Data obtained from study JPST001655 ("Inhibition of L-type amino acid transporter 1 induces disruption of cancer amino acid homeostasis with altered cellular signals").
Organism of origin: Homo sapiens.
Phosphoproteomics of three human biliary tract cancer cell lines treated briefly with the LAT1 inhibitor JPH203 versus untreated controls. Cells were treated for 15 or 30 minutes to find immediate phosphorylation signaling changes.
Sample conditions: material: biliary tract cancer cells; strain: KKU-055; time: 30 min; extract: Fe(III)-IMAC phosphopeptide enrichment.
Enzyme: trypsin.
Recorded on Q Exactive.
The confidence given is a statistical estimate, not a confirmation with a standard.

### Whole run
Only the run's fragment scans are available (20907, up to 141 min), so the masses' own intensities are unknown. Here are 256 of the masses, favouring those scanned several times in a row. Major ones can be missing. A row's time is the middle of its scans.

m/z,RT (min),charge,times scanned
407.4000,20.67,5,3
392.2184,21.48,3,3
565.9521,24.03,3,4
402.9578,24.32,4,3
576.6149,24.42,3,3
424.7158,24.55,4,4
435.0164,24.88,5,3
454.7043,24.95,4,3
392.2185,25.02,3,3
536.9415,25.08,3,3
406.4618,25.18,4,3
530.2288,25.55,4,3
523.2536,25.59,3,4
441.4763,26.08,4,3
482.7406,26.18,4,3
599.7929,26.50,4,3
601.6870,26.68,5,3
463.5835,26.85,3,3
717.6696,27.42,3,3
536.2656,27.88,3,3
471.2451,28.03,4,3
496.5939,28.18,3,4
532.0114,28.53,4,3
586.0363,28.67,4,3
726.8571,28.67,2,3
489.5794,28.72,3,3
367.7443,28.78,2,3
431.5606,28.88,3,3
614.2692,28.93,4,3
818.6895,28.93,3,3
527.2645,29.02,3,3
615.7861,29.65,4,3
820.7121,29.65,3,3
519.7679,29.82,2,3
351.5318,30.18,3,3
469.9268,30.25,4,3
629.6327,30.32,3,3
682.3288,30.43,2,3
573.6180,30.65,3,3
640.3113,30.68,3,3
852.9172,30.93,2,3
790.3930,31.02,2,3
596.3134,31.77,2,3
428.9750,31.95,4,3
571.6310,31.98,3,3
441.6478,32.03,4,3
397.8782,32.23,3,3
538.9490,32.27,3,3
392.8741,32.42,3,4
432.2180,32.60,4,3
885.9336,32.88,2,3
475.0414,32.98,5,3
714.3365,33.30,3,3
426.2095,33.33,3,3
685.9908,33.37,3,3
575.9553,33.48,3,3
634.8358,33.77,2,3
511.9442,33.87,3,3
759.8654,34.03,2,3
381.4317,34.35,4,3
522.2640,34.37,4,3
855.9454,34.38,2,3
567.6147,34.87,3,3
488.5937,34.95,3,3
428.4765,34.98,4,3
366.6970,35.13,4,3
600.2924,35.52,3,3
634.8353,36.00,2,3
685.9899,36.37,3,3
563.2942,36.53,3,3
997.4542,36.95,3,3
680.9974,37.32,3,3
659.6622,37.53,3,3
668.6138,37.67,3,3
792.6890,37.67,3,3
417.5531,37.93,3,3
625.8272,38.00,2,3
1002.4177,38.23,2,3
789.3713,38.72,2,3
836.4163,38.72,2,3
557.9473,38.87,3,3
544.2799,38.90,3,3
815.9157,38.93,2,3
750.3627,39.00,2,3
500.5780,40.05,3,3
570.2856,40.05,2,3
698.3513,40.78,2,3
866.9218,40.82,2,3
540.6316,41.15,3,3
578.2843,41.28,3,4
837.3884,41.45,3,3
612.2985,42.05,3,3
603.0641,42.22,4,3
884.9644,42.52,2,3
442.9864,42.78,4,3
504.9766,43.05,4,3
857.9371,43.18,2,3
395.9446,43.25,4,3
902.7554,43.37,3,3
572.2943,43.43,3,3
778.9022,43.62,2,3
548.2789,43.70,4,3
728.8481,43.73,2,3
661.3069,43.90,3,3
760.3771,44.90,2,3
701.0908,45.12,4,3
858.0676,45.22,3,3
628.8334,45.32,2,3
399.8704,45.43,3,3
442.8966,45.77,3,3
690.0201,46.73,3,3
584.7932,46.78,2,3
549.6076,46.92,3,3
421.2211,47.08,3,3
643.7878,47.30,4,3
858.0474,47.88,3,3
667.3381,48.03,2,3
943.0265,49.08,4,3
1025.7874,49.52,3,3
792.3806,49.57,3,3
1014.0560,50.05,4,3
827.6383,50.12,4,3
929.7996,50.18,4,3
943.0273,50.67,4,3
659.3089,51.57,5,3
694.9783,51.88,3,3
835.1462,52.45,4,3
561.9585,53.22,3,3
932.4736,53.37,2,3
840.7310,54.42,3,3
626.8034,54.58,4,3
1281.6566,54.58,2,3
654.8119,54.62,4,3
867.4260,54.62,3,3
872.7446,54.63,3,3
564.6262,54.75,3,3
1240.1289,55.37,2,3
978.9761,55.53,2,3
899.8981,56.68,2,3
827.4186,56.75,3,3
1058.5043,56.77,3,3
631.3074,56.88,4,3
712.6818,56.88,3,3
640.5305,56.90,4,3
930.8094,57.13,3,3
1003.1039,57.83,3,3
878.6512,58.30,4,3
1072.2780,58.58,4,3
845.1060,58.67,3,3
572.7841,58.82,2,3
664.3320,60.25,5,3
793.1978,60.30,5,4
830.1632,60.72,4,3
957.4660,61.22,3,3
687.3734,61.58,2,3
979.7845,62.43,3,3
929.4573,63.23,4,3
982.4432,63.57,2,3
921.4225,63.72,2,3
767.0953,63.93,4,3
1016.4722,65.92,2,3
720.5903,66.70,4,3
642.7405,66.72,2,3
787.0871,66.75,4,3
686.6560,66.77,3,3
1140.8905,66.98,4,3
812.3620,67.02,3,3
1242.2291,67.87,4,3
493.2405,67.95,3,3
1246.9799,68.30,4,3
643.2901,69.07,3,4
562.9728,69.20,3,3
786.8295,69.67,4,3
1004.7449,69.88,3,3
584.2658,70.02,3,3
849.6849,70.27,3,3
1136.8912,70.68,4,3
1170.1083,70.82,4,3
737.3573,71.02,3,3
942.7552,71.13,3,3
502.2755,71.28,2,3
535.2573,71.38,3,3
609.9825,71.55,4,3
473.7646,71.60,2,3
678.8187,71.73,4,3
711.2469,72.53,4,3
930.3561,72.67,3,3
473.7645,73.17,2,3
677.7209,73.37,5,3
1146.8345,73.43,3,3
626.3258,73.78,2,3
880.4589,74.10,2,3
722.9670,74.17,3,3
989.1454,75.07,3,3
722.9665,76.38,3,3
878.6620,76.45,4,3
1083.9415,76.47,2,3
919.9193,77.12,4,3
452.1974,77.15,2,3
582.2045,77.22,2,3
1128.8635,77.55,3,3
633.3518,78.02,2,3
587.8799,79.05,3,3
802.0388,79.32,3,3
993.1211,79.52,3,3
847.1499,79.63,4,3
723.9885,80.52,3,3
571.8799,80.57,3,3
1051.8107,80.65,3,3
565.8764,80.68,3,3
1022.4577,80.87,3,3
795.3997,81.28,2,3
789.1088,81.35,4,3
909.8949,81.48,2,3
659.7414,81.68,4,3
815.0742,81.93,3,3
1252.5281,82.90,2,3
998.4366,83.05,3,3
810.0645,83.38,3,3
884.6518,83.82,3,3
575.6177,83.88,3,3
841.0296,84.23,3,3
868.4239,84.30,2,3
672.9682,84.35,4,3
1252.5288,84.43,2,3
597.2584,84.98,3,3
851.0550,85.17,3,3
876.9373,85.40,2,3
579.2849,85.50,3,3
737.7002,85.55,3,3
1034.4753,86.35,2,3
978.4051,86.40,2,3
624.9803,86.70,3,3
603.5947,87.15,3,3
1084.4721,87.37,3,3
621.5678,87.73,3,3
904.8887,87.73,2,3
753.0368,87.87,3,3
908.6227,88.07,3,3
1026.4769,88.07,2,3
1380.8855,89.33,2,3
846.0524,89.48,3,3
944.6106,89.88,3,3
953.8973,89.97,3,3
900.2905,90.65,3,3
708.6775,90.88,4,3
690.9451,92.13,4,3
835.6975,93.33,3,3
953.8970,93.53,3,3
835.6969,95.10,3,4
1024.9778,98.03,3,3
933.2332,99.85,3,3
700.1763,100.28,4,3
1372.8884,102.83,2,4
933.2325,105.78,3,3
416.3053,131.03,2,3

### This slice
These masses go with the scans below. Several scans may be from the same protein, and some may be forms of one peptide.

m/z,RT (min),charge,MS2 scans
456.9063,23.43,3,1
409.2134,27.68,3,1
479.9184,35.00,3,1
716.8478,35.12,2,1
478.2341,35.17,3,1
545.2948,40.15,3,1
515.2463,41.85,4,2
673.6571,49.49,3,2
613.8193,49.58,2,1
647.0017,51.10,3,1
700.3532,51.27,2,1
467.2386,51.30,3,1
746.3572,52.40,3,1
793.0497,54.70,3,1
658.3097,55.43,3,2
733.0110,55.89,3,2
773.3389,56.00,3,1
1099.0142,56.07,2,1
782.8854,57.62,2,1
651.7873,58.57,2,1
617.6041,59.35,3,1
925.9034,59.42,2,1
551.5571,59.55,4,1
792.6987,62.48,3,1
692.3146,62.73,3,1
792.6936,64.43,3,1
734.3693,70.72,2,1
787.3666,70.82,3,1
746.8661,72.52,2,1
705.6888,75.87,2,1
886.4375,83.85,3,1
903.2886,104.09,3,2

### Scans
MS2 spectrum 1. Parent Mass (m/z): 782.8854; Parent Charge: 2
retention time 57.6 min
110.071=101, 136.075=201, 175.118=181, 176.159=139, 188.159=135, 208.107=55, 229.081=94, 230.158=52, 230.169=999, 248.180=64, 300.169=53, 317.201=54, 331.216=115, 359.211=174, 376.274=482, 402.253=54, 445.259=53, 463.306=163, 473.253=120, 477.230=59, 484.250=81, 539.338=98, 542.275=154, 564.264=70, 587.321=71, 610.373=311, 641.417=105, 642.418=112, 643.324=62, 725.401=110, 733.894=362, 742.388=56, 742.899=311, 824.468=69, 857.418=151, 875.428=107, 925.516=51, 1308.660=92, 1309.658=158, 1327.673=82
Hits:
1. (tmt)-ENS(ph)TVDFSK(tmt) (confidence 98%)
Assignments:
- cleaved tag, 230.169
- a1, 331.216
- b1, 359.211
- y1, 376.274
- a2, 445.259
- y2, 463.306
- b2, 473.253
- b3-H3PO4, 542.275
- y3, 610.373
- b4-H3PO4, 643.324
- y4, 725.401
- parent-H3PO4²⁺, 733.894
- b5-H3PO4, 742.388
- y5, 824.468
- b6-H3PO4, 857.418
- y6, 925.516

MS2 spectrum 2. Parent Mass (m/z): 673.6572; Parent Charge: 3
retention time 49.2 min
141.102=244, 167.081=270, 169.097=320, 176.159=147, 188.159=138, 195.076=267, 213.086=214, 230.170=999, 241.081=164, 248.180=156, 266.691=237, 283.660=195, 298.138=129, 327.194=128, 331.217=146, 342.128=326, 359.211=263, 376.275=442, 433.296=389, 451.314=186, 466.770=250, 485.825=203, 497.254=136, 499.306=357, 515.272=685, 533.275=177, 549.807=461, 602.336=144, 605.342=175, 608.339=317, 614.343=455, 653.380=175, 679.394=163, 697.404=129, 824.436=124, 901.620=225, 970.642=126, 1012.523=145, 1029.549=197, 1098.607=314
Hits:
1. (tmt)-ESS(ph)PIPS(ph)PTSDRK(tmt) (confidence 75%)
2. (tmt)-ES(ph)SPIPS(ph)PTSDRK(tmt) (confidence 20%)
Assignments for the leading candidate:
- cleaved tag, 230.170
- y2²⁺, 266.691
- a1, 331.217
- b1, 359.211
- y1, 376.275
- y6²⁺, 466.770
- b3-H3PO4, 515.272
- y8-H3PO4²⁺, 549.807
- y8-H3PO4, 1098.607

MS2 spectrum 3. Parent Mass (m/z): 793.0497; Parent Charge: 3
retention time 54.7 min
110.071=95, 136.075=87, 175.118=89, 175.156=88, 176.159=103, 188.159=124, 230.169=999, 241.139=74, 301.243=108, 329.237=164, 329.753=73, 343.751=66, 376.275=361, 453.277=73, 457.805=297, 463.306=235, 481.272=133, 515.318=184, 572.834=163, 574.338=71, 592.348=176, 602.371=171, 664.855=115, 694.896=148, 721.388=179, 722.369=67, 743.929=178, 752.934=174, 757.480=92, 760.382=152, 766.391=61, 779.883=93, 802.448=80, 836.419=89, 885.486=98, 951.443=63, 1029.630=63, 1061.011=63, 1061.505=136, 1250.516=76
Hits:
1. (tmt)-VK(tmt)LDDDS(ph)DDDEESK(tmt) (confidence 99%)
Assignments:
- cleaved tag, 230.169
- a1, 301.243
- b1, 329.237
- b2²⁺, 343.751
- y1, 376.275
- b4²⁺, 457.805
- y2, 463.306
- b5²⁺, 515.318
- b6²⁺, 572.834
- y3-H2O, 574.338
- y3, 592.348
- b8-H3PO4²⁺, 664.855
- y4, 721.388
- b9-H3PO4²⁺, 722.369
- parent-H3PO4³⁺, 760.382
- b10-H3PO4²⁺, 779.883
- y5, 836.419
- y6, 951.443
- b5, 1029.630
- y9-H3PO4, 1250.516

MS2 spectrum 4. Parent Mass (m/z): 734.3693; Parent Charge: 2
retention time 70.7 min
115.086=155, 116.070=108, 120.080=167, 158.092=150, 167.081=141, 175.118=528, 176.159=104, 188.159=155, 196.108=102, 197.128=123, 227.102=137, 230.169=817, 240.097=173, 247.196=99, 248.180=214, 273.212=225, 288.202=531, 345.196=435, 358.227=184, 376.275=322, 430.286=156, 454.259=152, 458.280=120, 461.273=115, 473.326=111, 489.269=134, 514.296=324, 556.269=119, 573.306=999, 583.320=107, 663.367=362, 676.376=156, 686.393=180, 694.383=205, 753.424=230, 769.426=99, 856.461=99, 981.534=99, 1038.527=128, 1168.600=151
Hits:
1. (tmt)-DLDITS(ph)PELR (confidence 90%)
2. (tmt)-DLDIT(ph)SPELR (confidence 5%)
Assignments for the leading candidate:
- y1-NH3, 158.092
- y1, 175.118
- int. PE, 227.102
- cleaved tag, 230.169
- y2, 288.202
- b1, 345.196
- a2, 430.286
- b2, 458.280
- y4, 514.296
- b3, 573.306
- y5-H3PO4, 583.320
- b4, 686.393
- b5-H2O, 769.426
- b6-H3PO4, 856.461

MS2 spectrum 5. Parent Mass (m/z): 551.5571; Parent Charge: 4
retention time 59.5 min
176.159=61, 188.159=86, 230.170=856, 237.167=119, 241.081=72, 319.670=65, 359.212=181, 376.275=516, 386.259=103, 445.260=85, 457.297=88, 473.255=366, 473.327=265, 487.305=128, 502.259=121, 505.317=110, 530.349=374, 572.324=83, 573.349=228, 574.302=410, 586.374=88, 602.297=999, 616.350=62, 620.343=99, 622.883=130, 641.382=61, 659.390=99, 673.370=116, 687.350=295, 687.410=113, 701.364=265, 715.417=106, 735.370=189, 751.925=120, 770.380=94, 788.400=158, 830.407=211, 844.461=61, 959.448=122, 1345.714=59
Hits:
1. (tmt)-ENEVEEVK(tmt)EEGPK(tmt) (confidence 99%)
Assignments:
- cleaved tag, 230.170
- y2²⁺, 237.167
- b1, 359.212
- y1, 376.275
- a2, 445.260
- b2, 473.255
- y2, 473.327
- int. K(tmt)E, 487.305
- y3, 530.349
- y6²⁺, 573.349
- a3, 574.302
- int. EVK(tmt), 586.374
- b3, 602.297
- int. K(tmt)EE, 616.350
- y7²⁺, 622.883
- y4-H2O, 641.382
- y4, 659.390
- a4, 673.370
- y8²⁺, 687.410
- b4, 701.364
- int. EEVK(tmt), 715.417
- y9²⁺, 751.925
- b5, 830.407
- b6, 959.448

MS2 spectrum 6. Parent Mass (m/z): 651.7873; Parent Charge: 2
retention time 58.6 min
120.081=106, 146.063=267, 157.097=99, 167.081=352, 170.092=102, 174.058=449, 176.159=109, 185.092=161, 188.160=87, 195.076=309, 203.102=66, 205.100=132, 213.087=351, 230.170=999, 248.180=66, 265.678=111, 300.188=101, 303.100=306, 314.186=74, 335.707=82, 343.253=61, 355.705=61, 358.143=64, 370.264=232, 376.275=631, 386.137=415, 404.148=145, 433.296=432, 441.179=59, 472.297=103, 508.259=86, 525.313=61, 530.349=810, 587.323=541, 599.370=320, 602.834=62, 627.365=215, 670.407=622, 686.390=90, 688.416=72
Hits:
1. (ac)-METMAS(ph)PGK(tmt) (confidence 99%)
Assignments:
- a1, 146.063
- b1, 174.058
- cleaved tag, 230.170
- y4-H3PO4²⁺, 300.188
- b2, 303.100
- y5-H3PO4²⁺, 335.707
- y1, 376.275
- b3-H2O, 386.137
- b3, 404.148
- y2, 433.296
- y3, 530.349
- y4-H3PO4, 599.370
- y5-H3PO4, 670.407

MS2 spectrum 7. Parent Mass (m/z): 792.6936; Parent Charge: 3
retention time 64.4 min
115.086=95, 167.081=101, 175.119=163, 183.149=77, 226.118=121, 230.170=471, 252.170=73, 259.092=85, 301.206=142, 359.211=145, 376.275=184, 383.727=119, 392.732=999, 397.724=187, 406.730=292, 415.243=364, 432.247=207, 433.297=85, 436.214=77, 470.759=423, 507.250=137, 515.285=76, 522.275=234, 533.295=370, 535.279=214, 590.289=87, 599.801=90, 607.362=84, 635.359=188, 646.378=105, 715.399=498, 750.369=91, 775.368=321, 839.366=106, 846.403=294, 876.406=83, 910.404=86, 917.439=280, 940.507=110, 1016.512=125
Hits:
1. (tmt)-AMTLS(ph)PQEEVAAGQM(ox)ASSSR (confidence 99%)
Assignments:
- y1, 175.119
- cleaved tag, 230.170
- b1, 301.206
- b2, 432.247
- y4, 436.214
- y5, 507.250
- b3-H2O, 515.285
- b3, 533.295
- y6-CH4SO, 590.289
- b4, 646.378
- b5-H3PO4, 715.399
- y8-CH4SO, 775.368
- y8, 839.366
- y9-CH4SO, 846.403
- y9, 910.404
- y10-CH4SO, 917.439
- b7-H3PO4, 940.507
- y11-CH4SO, 1016.512

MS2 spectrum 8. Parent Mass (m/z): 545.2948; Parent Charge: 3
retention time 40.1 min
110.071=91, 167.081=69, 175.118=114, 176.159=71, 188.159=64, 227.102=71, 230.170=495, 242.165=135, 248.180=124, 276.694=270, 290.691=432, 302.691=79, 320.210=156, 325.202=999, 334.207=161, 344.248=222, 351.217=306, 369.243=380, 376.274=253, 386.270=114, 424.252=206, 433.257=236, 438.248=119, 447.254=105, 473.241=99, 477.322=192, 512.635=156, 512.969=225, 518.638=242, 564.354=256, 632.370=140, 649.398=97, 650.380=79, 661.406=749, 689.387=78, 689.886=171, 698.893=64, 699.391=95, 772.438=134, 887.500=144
Hits:
1. (tmt)-RPPS(ph)PEPSTK(tmt) (confidence 99%)
Assignments:
- int. PE, 227.102
- cleaved tag, 230.170
- b2²⁺, 242.165
- b3²⁺, 290.691
- b4-H3PO4²⁺, 325.202
- y1, 376.274
- b1, 386.270
- b6-H3PO4²⁺, 438.248
- y2, 477.322
- parent-H3PO4³⁺, 512.635
- parent-H3PO4³⁺ M+1, 512.969
- y3, 564.354
- b4-H3PO4, 649.398
- y4, 661.406
- y5-H2O, 772.438
- y6, 887.500

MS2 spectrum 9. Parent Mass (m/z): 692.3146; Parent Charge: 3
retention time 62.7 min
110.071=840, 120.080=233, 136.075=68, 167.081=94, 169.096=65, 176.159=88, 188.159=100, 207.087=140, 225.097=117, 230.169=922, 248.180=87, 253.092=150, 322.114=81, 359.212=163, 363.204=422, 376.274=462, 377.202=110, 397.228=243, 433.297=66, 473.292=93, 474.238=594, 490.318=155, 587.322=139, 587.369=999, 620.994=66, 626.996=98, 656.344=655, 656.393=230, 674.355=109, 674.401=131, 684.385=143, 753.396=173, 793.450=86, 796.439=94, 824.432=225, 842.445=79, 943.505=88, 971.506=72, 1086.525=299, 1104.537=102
Hits:
1. (tmt)-EDLS(ph)PAFDHS(ph)PNK(tmt) (confidence 99%)
Assignments:
- immonium H, 110.071
- immonium F, 120.080
- int. PA, 169.096
- int. DH-CO, 225.097
- cleaved tag, 230.169
- int. DH, 253.092
- b1, 359.212
- y1, 376.274
- y5-H3PO4²⁺, 397.228
- y2-NH3, 473.292
- b2, 474.238
- y2, 490.318
- b3, 587.322
- y3, 587.369
- b4-H3PO4, 656.344
- y4-H3PO4, 656.393
- b5-H3PO4, 753.396
- y5-H3PO4, 793.450
- b6-H3PO4, 824.432
- b7-H3PO4, 971.506
- b8-H3PO4, 1086.525

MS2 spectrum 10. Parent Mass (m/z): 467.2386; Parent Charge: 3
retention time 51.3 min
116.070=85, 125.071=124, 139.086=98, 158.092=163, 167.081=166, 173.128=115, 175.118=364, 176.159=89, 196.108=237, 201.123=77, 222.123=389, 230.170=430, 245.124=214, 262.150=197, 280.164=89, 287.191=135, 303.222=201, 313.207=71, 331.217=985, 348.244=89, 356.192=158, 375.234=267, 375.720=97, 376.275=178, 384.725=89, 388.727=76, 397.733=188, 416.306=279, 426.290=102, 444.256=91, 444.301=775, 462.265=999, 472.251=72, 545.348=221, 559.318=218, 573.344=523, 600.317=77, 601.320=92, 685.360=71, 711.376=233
Hits:
1. (tmt)-TIETS(ph)PSLSR (confidence 90%)
2. (tmt)-TIET(ph)SPSLSR (confidence 5%)
Assignments for the leading candidate:
- y1-NH3, 158.092
- int. SL-CO, 173.128
- y1, 175.118
- int. SL, 201.123
- cleaved tag, 230.170
- y2-NH3, 245.124
- y2, 262.150
- y5²⁺, 280.164
- a1, 303.222
- b1, 331.217
- y3, 375.234
- a2, 416.306
- b2-H2O, 426.290
- y4-H2O, 444.256
- b2, 444.301
- y4, 462.265
- a3, 545.348
- y5, 559.318
- b3, 573.344

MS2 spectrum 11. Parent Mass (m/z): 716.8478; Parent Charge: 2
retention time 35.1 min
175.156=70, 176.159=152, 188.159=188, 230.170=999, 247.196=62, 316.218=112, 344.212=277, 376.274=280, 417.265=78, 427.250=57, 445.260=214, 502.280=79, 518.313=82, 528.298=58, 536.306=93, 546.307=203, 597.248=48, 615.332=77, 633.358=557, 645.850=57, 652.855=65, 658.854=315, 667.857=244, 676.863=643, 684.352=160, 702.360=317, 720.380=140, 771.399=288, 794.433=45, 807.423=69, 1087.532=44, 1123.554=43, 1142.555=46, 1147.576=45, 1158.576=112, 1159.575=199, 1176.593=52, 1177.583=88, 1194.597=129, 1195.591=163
Hits:
1. (tmt)-NTTS(ph)SPC(cam)K(tmt) (confidence 50%)
2. (tmt)-NTT(ph)SSPC(cam)K(tmt) (confidence 25%)
3. (tmt)-NTTSS(ph)PC(cam)K(tmt) (confidence 20%)
Assignments for the leading candidate:
- cleaved tag, 230.170
- a1, 316.218
- b1, 344.212
- y1, 376.274
- a2, 417.265
- b2-H2O, 427.250
- b2, 445.260
- a3, 518.313
- b3-H2O, 528.298
- y2, 536.306
- b3, 546.307
- b4-H3PO4, 615.332
- y3, 633.358
- parent-H3PO4²⁺, 667.857
- b5-H3PO4, 702.360

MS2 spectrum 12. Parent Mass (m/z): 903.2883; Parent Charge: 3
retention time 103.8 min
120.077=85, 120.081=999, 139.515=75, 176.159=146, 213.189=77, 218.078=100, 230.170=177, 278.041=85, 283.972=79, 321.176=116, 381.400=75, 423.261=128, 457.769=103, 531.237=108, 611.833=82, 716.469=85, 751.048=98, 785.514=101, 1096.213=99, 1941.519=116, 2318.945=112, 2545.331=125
Hits: no peptide assigned

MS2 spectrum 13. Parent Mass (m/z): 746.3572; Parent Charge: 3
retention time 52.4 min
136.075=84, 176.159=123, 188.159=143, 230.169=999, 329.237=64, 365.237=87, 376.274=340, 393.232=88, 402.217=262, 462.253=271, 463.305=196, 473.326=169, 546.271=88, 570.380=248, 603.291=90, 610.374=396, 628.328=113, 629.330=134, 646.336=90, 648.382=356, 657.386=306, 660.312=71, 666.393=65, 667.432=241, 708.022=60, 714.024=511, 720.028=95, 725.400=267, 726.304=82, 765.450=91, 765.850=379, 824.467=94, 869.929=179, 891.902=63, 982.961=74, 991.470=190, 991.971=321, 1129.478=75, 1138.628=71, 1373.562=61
Hits:
1. (tmt)-GNGS(ph)GGSRENSTVDFSK(tmt) (confidence 50%)
2. (tmt)-GNGSGGS(ph)RENSTVDFSK(tmt) (confidence 20%)
3. (tmt)-GNGSGGSRENS(ph)TVDFSK(tmt) (confidence 10%)
4. (tmt)-GNGSGGSRENST(ph)VDFSK(tmt) (confidence 10%)
Assignments for the leading candidate:
- cleaved tag, 230.169
- y1, 376.274
- y2, 463.305
- y3, 610.374
- y4, 725.400
- y5, 824.467
- y15-H3PO4²⁺, 869.929

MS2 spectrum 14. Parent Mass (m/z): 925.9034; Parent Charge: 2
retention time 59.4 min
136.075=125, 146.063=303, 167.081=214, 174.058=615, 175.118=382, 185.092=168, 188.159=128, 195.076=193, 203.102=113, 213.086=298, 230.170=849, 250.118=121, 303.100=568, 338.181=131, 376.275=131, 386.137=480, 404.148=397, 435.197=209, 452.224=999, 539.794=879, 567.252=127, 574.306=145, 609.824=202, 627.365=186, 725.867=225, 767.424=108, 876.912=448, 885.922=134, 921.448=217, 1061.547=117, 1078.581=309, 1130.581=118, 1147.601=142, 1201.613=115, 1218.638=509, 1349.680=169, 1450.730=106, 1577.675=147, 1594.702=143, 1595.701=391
Compared with scan 6, the neutral mass is about 548.23 Da heavier. Recurring here: that scan's b1, b2 and b3. Moved by the same mass: that scan's y3 to 1078.581 (y7 here).
Hits:
1. (ac)-METMAS(ph)PGK(tmt)DNYR (confidence 99%)
Assignments:
- immonium Y, 136.075
- a1, 146.063
- b1, 174.058
- y1, 175.118
- cleaved tag, 230.170
- b2, 303.100
- y2, 338.181
- b3-H2O, 386.137
- b3, 404.148
- y3-NH3, 435.197
- y3, 452.224
- y7²⁺, 539.794
- y4, 567.252
- y8-H3PO4²⁺, 574.306
- y9-H3PO4²⁺, 609.824
- int. PGK(tmt)D, 627.365
- y11-H3PO4²⁺, 725.867
- parent-H3PO4²⁺, 876.912
- y7-NH3, 1061.547
- y7, 1078.581
- y8-H3PO4, 1147.601
- y9-H3PO4, 1218.638
- y10-H3PO4, 1349.680
- y11-H3PO4, 1450.730

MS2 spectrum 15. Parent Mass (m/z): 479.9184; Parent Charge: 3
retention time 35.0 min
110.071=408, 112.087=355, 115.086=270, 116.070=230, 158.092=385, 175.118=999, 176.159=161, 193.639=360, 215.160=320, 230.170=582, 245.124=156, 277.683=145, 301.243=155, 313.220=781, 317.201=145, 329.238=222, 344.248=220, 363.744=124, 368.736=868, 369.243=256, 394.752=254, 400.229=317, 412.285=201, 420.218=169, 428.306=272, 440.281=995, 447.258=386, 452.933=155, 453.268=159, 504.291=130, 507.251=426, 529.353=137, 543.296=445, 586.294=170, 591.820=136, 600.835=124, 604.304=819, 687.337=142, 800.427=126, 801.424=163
Hits:
1. (tmt)-RAPVT(ph)PSSASR (confidence 99%)
Assignments:
- immonium R-NH3, 112.087
- y1-NH3, 158.092
- y1, 175.118
- b1²⁺, 193.639
- cleaved tag, 230.170
- y2-NH3, 245.124
- b3²⁺, 277.683
- b5-H3PO4²⁺, 368.736
- y4, 420.218
- b2-NH3, 440.281
- parent-H3PO4³⁺, 447.258
- b8-H3PO4²⁺, 504.291
- y5, 507.251
- y6-H2O, 586.294
- y6, 604.304
- y7-H3PO4, 687.337

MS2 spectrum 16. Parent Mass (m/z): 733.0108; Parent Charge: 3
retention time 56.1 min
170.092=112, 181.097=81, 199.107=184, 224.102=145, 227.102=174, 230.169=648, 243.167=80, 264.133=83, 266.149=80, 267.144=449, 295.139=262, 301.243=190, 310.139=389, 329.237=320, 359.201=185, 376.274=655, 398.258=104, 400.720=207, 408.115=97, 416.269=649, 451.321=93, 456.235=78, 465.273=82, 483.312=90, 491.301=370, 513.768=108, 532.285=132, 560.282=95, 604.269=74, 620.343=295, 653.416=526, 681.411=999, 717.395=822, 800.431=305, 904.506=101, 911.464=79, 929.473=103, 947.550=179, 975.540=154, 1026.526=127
Hits:
1. (tmt)-VSPPAPGS(ph)APET(ph)PEDK(tmt) (confidence 99%)
Assignments:
- int. PE-CO, 199.107
- int. PE, 227.102
- cleaved tag, 230.169
- int. PPA, 266.149
- a1, 301.243
- b1, 329.237
- y4²⁺, 359.201
- y1, 376.274
- b2-H2O, 398.258
- y5-H3PO4²⁺, 400.720
- int. PET(ph), 408.115
- b2, 416.269
- y2, 491.301
- y7-H3PO4²⁺, 513.768
- y3, 620.343
- a5, 653.416
- b5, 681.411
- y4, 717.395
- y5-H3PO4, 800.431
- b8-H3PO4, 904.506
- y6-H3PO4, 929.473
- b9-H3PO4, 975.540
- y7-H3PO4, 1026.526

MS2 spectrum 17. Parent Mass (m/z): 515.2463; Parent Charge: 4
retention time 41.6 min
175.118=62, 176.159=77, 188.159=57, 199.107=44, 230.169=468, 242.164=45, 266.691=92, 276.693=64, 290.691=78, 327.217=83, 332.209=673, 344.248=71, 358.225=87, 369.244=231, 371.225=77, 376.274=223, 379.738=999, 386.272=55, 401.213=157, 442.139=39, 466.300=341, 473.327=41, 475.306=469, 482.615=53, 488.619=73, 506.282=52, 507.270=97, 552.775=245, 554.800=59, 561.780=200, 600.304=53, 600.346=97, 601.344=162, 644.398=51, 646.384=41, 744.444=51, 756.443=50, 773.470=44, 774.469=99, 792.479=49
Hits:
1. (tmt)-RPPT(ph)PC(cam)S(ph)DPERK(tmt) (confidence 99%)
Assignments:
- cleaved tag, 230.169
- b2²⁺, 242.164
- y2²⁺, 266.691
- b3²⁺, 290.691
- b4-H3PO4²⁺, 332.209
- y4-NH3²⁺, 371.225
- y1, 376.274
- y4²⁺, 379.738
- b1, 386.272
- b2-NH3, 466.300
- y8-H3PO4²⁺, 600.304

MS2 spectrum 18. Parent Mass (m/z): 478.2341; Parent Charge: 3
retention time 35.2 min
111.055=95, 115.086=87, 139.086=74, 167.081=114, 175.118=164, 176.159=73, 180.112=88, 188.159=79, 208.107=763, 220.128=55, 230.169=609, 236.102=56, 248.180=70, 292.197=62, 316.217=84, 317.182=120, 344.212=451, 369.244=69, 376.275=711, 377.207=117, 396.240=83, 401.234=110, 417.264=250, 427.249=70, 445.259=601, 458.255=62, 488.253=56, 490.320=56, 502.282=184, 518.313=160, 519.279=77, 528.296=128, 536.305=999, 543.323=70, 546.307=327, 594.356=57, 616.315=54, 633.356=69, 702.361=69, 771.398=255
Hits:
1. (tmt)-NTTSS(ph)PC(cam)K(tmt) (confidence 85%)
2. (tmt)-NTTS(ph)SPC(cam)K(tmt) (confidence 10%)
Assignments for the leading candidate:
- cleaved tag, 230.169
- a1, 316.217
- y3²⁺, 317.182
- b1, 344.212
- y1, 376.275
- a2, 417.264
- b2-H2O, 427.249
- b2, 445.259
- a3, 518.313
- y2-NH3, 519.279
- b3-H2O, 528.296
- y2, 536.305
- b3, 546.307
- b4-NH3, 616.315
- y3, 633.356
- b5-H3PO4, 702.361

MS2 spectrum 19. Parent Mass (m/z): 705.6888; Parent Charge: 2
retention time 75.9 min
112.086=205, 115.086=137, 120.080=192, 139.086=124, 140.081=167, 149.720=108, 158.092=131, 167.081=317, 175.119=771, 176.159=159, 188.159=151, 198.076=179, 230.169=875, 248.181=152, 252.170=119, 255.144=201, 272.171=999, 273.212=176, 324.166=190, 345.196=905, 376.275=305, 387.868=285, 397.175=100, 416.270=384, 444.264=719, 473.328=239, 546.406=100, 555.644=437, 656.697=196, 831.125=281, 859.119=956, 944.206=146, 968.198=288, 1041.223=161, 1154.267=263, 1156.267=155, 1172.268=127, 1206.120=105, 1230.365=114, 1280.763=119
Hits: no reliable match

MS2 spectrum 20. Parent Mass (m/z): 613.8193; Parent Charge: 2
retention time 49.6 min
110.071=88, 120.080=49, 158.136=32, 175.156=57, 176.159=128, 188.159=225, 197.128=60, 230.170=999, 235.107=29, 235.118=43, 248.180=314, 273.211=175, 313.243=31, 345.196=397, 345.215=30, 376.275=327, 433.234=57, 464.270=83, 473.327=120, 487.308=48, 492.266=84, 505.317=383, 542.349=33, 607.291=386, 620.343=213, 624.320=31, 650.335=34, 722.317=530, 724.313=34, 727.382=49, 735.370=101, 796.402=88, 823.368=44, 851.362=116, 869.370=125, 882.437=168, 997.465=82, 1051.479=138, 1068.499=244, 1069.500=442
Hits: unassigned

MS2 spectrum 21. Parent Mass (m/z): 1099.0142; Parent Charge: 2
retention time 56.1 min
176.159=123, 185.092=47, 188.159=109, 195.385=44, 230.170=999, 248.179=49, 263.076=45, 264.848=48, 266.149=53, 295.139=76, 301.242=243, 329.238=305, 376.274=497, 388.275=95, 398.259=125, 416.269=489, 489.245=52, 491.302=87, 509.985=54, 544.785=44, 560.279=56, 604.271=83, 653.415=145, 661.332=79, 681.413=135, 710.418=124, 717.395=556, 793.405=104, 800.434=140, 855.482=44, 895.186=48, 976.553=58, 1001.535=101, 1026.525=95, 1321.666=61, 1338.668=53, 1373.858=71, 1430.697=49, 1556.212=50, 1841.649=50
Same neutral mass as scan 16, at another charge and at about the same time. Shared peaks include scan 16's b1, b2, b5, y1, y2 and y4.
Hits:
1. (tmt)-VSPPAPGS(ph)APET(ph)PEDK(tmt) (confidence 98%)
Assignments:
- int. SP, 185.092
- cleaved tag, 230.170
- int. PPA, 266.149
- a1, 301.242
- b1, 329.238
- y1, 376.274
- a2, 388.275
- b2-H2O, 398.259
- b2, 416.269
- y2, 491.302
- a5, 653.415
- b5, 681.413
- y4, 717.395
- y5-H3PO4, 800.434
- y7-H3PO4, 1026.525

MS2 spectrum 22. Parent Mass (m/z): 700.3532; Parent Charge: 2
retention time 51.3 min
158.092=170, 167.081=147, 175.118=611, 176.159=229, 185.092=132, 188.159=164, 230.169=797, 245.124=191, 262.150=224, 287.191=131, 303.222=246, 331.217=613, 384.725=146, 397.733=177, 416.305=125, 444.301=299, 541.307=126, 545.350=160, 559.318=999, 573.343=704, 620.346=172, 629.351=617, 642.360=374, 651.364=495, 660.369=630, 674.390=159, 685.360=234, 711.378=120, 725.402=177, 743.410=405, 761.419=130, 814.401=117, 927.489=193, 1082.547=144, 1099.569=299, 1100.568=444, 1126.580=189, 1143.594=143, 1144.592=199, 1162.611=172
The same neutral mass as scan 10, in a different charge state and at about the same time. Shared peaks include scan 10's b1, b2, b3, y1, y2 and y5.
Hits:
1. (tmt)-TIETS(ph)PSLSR (confidence 90%)
2. (tmt)-TIETSPS(ph)LSR (confidence 10%)
Assignments for the leading candidate:
- y1-NH3, 158.092
- int. PS-H2O, 167.081
- y1, 175.118
- int. PS, 185.092
- cleaved tag, 230.169
- y2-NH3, 245.124
- y2, 262.150
- a1, 303.222
- b1, 331.217
- a2, 416.305
- b2, 444.301
- y5-H2O, 541.307
- a3, 545.350
- y5, 559.318
- b3, 573.343
- parent-H3PO4²⁺, 651.364
- b4, 674.390
- b5-H3PO4, 743.410
- b7-H3PO4, 927.489

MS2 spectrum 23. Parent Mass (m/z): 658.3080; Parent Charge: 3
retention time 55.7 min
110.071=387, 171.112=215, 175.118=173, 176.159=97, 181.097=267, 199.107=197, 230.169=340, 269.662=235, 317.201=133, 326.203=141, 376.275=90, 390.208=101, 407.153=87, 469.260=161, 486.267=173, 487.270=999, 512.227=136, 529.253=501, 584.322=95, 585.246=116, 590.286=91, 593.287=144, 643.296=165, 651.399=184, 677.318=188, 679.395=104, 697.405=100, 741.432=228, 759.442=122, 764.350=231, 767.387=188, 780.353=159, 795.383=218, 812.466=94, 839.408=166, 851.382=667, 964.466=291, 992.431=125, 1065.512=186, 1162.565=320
Hits:
1. (tmt)-SLT(ph)LDAAPDHNPPC(cam)R (confidence 85%)
2. (tmt)-S(ph)LTLDAAPDHNPPC(cam)R (confidence 10%)
Assignments for the leading candidate:
- immonium H, 110.071
- y1, 175.118
- cleaved tag, 230.169
- b1, 317.201
- y4-NH3, 512.227
- y4, 529.253
- b3-H2O, 593.287
- y5, 643.296
- b5-H3PO4, 741.432
- y6, 780.353
- b6-H3PO4, 812.466
- b5, 839.408
- y8, 992.431

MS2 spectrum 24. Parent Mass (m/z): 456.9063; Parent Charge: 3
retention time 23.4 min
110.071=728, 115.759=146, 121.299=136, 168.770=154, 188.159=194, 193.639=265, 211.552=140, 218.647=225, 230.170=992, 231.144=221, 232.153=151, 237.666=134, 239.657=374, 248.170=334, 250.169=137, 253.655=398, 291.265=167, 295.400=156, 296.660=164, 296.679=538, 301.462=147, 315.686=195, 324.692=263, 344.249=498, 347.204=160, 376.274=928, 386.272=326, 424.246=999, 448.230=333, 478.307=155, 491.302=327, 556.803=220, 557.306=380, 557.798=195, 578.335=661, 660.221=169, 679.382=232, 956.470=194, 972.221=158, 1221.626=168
Hits:
1. (tmt)-RHS(ph)TSDK(tmt) (confidence 99%)
Assignments:
- immonium H, 110.071
- b1²⁺, 193.639
- cleaved tag, 230.170
- b2-NH3²⁺, 253.655
- b3-H3PO4²⁺, 296.679
- b4-H3PO4²⁺, 347.204
- y1, 376.274
- b1, 386.272
- parent-H3PO4³⁺, 424.246
- b6-H3PO4²⁺, 448.230
- y2, 491.302
- y3, 578.335
- y4, 679.382

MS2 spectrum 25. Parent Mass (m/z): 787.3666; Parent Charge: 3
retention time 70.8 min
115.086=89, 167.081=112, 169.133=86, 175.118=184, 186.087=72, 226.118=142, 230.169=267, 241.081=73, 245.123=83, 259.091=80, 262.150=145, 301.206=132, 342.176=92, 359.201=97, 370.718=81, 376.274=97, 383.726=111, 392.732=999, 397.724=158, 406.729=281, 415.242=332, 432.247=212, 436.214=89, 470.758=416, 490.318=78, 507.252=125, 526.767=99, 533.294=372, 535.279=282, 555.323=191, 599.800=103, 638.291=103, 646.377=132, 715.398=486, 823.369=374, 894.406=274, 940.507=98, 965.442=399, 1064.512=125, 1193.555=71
Relative to scan 7, the neutral mass is about 15.98 Da lighter. The peaks in common include scan 7's b1, b2, b3, b4, y1, y4 and y5. Shifted by that mass: scan 7's y8 to 823.369, y9 to 894.406.
Hits:
1. (tmt)-AMTLS(ph)PQEEVAAGQMASSSR (confidence 99%)
Assignments:
- y1, 175.118
- int. GQ, 186.087
- int. PQ, 226.118
- cleaved tag, 230.169
- int. EE-H2O, 241.081
- y2-NH3, 245.123
- int. EE, 259.091
- y2, 262.150
- b1, 301.206
- b2, 432.247
- y4, 436.214
- y5, 507.252
- b3, 533.294
- y6, 638.291
- b4, 646.377
- b5-H3PO4, 715.398
- y8, 823.369
- y9, 894.406
- b7-H3PO4, 940.507
- y10, 965.442
- y11, 1064.512
- y12, 1193.555

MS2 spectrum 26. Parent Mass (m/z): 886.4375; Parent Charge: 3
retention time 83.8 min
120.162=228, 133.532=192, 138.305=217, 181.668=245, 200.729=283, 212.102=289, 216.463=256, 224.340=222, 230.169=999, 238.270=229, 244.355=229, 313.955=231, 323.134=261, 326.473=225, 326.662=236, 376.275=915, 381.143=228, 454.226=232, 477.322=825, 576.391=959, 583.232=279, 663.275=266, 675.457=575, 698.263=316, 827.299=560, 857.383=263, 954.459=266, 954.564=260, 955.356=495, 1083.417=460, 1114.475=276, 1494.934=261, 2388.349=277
Hits:
1. (tmt)-S(ph)GEDEQQEQTIAEDLVVTK(tmt) (confidence 99%)
Assignments:
- cleaved tag, 230.169
- y1, 376.275
- y2, 477.322
- y3, 576.391
- b3, 583.232
- y4, 675.457
- b4, 698.263
- b5, 827.299
- b6-H3PO4, 857.383
- b6, 955.356
- b7, 1083.417
- b8-H3PO4, 1114.475

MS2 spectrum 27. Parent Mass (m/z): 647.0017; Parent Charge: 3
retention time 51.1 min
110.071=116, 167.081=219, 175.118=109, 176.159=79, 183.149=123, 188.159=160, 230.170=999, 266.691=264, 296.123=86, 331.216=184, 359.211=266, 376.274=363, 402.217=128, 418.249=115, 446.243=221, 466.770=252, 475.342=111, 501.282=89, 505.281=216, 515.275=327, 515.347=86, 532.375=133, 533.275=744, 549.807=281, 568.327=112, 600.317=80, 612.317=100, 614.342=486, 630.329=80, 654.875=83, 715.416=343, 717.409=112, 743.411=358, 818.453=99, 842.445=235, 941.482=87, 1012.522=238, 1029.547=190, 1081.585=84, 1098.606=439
Hits:
1. (tmt)-ESSPIPS(ph)PTSDRK(tmt) (confidence 99%)
Assignments:
- cleaved tag, 230.170
- y2²⁺, 266.691
- a1, 331.216
- b1, 359.211
- y1, 376.274
- y5²⁺, 418.249
- b2, 446.243
- y6²⁺, 466.770
- y7-H3PO4²⁺, 501.282
- a3, 505.281
- y2-NH3, 515.347
- y2, 532.375
- b3, 533.275
- y8-H3PO4²⁺, 549.807
- b4-H2O, 612.317
- parent-H3PO4³⁺, 614.342
- b4, 630.329
- y10-H3PO4²⁺, 654.875
- a5, 715.416
- y4-NH3, 717.409
- b5, 743.411
- y5-NH3, 818.453
- y8-H3PO4, 1098.606

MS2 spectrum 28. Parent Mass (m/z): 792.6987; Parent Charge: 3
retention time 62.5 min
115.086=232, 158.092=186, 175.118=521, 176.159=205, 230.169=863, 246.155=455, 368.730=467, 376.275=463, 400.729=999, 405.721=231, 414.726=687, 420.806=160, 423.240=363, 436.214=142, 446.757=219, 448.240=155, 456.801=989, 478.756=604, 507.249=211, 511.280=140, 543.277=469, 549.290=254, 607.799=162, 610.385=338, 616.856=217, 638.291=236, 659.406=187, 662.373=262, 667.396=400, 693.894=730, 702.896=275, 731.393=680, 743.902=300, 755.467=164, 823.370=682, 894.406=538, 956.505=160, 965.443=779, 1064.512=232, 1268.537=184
Same precursor as scan 7, but 2 min earlier. A modification may sit on another residue here, which would move the fragments between the two sites. Recurring here: that scan's y1, y4 and y5.
Hits:
1. (tmt)-AM(ox)TLS(ph)PQEEVAAGQMASSSR (confidence 99%)
Assignments:
- y1-NH3, 158.092
- y1, 175.118
- cleaved tag, 230.169
- y4, 436.214
- b2, 448.240
- y5, 507.249
- b3, 549.290
- y6, 638.291
- b4, 662.373
- b5-H3PO4, 731.393
- y8, 823.370
- y9, 894.406
- b7-H3PO4, 956.505
- y10, 965.443
- y11, 1064.512

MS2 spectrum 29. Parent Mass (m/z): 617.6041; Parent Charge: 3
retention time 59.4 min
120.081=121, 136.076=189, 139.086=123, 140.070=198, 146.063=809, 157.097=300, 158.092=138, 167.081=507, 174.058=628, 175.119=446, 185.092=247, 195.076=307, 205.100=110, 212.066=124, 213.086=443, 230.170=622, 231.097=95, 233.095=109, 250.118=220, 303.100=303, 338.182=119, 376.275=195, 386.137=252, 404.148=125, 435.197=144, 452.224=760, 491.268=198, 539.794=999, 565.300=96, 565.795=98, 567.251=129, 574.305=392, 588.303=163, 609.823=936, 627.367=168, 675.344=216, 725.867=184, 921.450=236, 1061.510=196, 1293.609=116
The same neutral mass as scan 14, in a different charge state and at about the same time. The peaks in common include scan 14's b1, b2, b3, y1, y2, y3, y4 and y7²⁺.
Hits:
1. (ac)-METMAS(ph)PGK(tmt)DNYR (confidence 99%)
Assignments:
- immonium Y, 136.076
- a1, 146.063
- y1-NH3, 158.092
- b1, 174.058
- y1, 175.119
- int. TM-CO, 205.100
- int. ET-H2O, 213.086
- cleaved tag, 230.170
- int. ET, 231.097
- int. TM, 233.095
- b2, 303.100
- y2, 338.182
- b3-H2O, 386.137
- b3, 404.148
- y3-NH3, 435.197
- y3, 452.224
- y6²⁺, 491.268
- y7²⁺, 539.794
- y4, 567.251
- y8-H3PO4²⁺, 574.305
- y9-H3PO4²⁺, 609.823
- int. PGK(tmt)D, 627.367
- y10-H3PO4²⁺, 675.344
- y11-H3PO4²⁺, 725.867

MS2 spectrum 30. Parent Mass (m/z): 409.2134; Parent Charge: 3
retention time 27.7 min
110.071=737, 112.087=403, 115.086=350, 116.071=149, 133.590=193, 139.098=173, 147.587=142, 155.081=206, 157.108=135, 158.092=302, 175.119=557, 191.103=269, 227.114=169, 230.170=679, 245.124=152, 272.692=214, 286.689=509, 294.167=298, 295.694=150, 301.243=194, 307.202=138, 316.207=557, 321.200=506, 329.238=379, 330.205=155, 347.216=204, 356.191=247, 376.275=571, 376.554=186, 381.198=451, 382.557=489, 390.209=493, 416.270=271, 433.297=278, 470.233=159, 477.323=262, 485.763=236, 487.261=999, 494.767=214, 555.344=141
Hits:
1. (tmt)-VSRS(ph)PGASR (confidence 99%)
Assignments:
- immonium R-NH3, 112.087
- y1-H2O, 157.108
- y1-NH3, 158.092
- y1, 175.119
- cleaved tag, 230.170
- y2-NH3, 245.124
- b3²⁺, 286.689
- a1, 301.243
- b4-H3PO4²⁺, 321.200
- b1, 329.238
- parent-H3PO4³⁺, 376.554
- y4, 390.209
- b2, 416.270
- y5-NH3, 470.233
- y5, 487.261
- b3-NH3, 555.344

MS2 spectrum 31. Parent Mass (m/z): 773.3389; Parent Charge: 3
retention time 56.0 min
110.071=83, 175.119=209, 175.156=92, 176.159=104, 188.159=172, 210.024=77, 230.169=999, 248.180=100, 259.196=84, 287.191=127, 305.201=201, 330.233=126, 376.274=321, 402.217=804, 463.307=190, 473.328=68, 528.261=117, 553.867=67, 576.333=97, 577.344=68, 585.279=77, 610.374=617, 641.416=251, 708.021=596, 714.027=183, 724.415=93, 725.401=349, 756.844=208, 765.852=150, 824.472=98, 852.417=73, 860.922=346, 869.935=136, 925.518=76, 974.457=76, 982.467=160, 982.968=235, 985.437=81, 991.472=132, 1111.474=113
Compared with scan 1, the neutral mass is about 753.24 Da heavier. The peaks in common include scan 1's y1, y2, y3, y4, y5 and y6.
Hits:
1. (tmt)-GN(deam)GS(ph)GGS(ph)RENSTVDFSK(tmt) (confidence 90%)
Assignments:
- cleaved tag, 230.169
- a1, 259.196
- b1, 287.191
- y1, 376.274
- b2, 402.217
- y2, 463.307
- b4-H3PO4, 528.261
- b5-H3PO4, 585.279
- y3, 610.374
- y4, 725.401
- y5, 824.472
- y6, 925.518

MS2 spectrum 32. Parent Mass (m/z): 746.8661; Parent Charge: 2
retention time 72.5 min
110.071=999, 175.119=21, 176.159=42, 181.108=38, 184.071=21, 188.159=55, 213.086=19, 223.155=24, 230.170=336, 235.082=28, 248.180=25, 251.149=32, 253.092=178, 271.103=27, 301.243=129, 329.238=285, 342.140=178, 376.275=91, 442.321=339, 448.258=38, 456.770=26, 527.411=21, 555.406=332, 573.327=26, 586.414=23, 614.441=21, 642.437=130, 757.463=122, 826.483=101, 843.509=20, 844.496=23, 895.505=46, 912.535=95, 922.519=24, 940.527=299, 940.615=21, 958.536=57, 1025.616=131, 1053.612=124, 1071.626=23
Hits:
1. (tmt)-VLLSDS(ph)NLHDA (confidence 99%)
Assignments:
- immonium H, 110.071
- int. LH-CO, 223.155
- cleaved tag, 230.170
- int. LH, 251.149
- int. HD, 253.092
- a1, 301.243
- b1, 329.238
- y3, 342.140
- b2, 442.321
- a3, 527.411
- b3, 555.406
- a4, 614.441
- b4, 642.437
- b5, 757.463
- b6-H3PO4, 826.483
- b7-H3PO4, 940.527
- b8-H3PO4, 1053.612

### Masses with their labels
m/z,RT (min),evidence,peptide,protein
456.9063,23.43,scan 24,(tmt)-RHS(ph)TSDK(tmt),PTK7 (or a close relative)
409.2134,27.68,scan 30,(tmt)-VSRS(ph)PGASR,SFSWAP
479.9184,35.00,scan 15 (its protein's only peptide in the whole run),(tmt)-RAPVT(ph)PSSASR,DIP2C (rests on one peptide)
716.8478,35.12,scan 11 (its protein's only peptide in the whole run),(tmt)-NTTS(ph)SPC(cam)K(tmt) (site uncertain),RAI1 (rests on one peptide)
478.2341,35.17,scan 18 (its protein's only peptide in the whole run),(tmt)-NTTSS(ph)PC(cam)K(tmt) (site uncertain),RAI1 (rests on one peptide)
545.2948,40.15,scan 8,(tmt)-RPPS(ph)PEPSTK(tmt),SPTBN1
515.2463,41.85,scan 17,(tmt)-RPPT(ph)PC(cam)S(ph)DPERK(tmt),HIRIP3
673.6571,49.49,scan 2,(tmt)-ESS(ph)PIPS(ph)PTSDRK(tmt) (site uncertain),SPTBN1
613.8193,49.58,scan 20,unlabelled,-
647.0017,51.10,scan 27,(tmt)-ESSPIPS(ph)PTSDRK(tmt),SPTBN1
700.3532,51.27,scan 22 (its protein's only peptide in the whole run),(tmt)-TIETS(ph)PSLSR (site uncertain),FANCI (rests on one peptide)
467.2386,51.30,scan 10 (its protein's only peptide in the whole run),(tmt)-TIETS(ph)PSLSR (site uncertain),FANCI (rests on one peptide)
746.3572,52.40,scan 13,(tmt)-GNGS(ph)GGSRENSTVDFSK(tmt) (site uncertain),SLC4A7
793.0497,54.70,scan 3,(tmt)-VK(tmt)LDDDS(ph)DDDEESK(tmt),SFSWAP
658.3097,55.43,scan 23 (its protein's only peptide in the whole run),(tmt)-SLT(ph)LDAAPDHNPPC(cam)R (site uncertain),NBR1 (rests on one peptide)
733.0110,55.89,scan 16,(tmt)-VSPPAPGS(ph)APET(ph)PEDK(tmt),MYO9B
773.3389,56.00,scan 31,(tmt)-GN(deam)GS(ph)GGS(ph)RENSTVDFSK(tmt),SLC4A7
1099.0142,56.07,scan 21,(tmt)-VSPPAPGS(ph)APET(ph)PEDK(tmt),MYO9B
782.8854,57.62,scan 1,(tmt)-ENS(ph)TVDFSK(tmt),SLC4A7 (or a close relative)
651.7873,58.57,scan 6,(ac)-METMAS(ph)PGK(tmt),KPNA6
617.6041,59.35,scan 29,(ac)-METMAS(ph)PGK(tmt)DNYR,KPNA6
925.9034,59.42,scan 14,(ac)-METMAS(ph)PGK(tmt)DNYR,KPNA6
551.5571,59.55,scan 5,(tmt)-ENEVEEVK(tmt)EEGPK(tmt),SERBP1
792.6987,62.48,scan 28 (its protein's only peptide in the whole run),(tmt)-AM(ox)TLS(ph)PQEEVAAGQMASSSR,TACC3 (rests on one peptide)
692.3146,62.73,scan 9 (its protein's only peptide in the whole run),(tmt)-EDLS(ph)PAFDHS(ph)PNK(tmt),PTPN2 (rests on one peptide)
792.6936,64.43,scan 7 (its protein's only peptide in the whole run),(tmt)-AMTLS(ph)PQEEVAAGQM(ox)ASSSR,TACC3 (rests on one peptide)
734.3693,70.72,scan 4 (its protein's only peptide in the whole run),(tmt)-DLDITS(ph)PELR (site uncertain),TRIM21 (rests on one peptide)
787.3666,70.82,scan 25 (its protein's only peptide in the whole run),(tmt)-AMTLS(ph)PQEEVAAGQMASSSR,TACC3 (rests on one peptide)
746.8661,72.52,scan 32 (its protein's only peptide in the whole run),(tmt)-VLLSDS(ph)NLHDA,CIAPIN1 (rests on one peptide)
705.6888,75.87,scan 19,unlabelled,-
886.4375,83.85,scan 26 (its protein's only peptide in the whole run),(tmt)-S(ph)GEDEQQEQTIAEDLVVTK(tmt),PA2G4 (rests on one peptide)
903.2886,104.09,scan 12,unlabelled,-

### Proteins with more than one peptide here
- Scans 1, 13 and 31: 2 peptides of Sodium bicarbonate cotransporter 3 (SLC4A7, Q9Y6M7). These scans cover residues 397-413 of its 1214 residues. 1 of the peptides could also come from a close relative.
- Scans 2, 8 and 27: 2 peptides of Spectrin beta chain, non-erythrocytic 1 (SPTBN1, Q01082). These scans cover residues 2099-2108 and 2163-2175 of its 2364 residues.
- Scans 3 and 30: 2 peptides of Splicing factor, suppressor of white-apricot homolog (SFSWAP, Q12872). These scans cover residues 598-611 and 831-839 of its 951 residues.
- Scans 6, 14 and 29: 2 peptides of Importin subunit alpha-7 (KPNA6, O60684). These scans cover residues 1-13 of its 536 residues.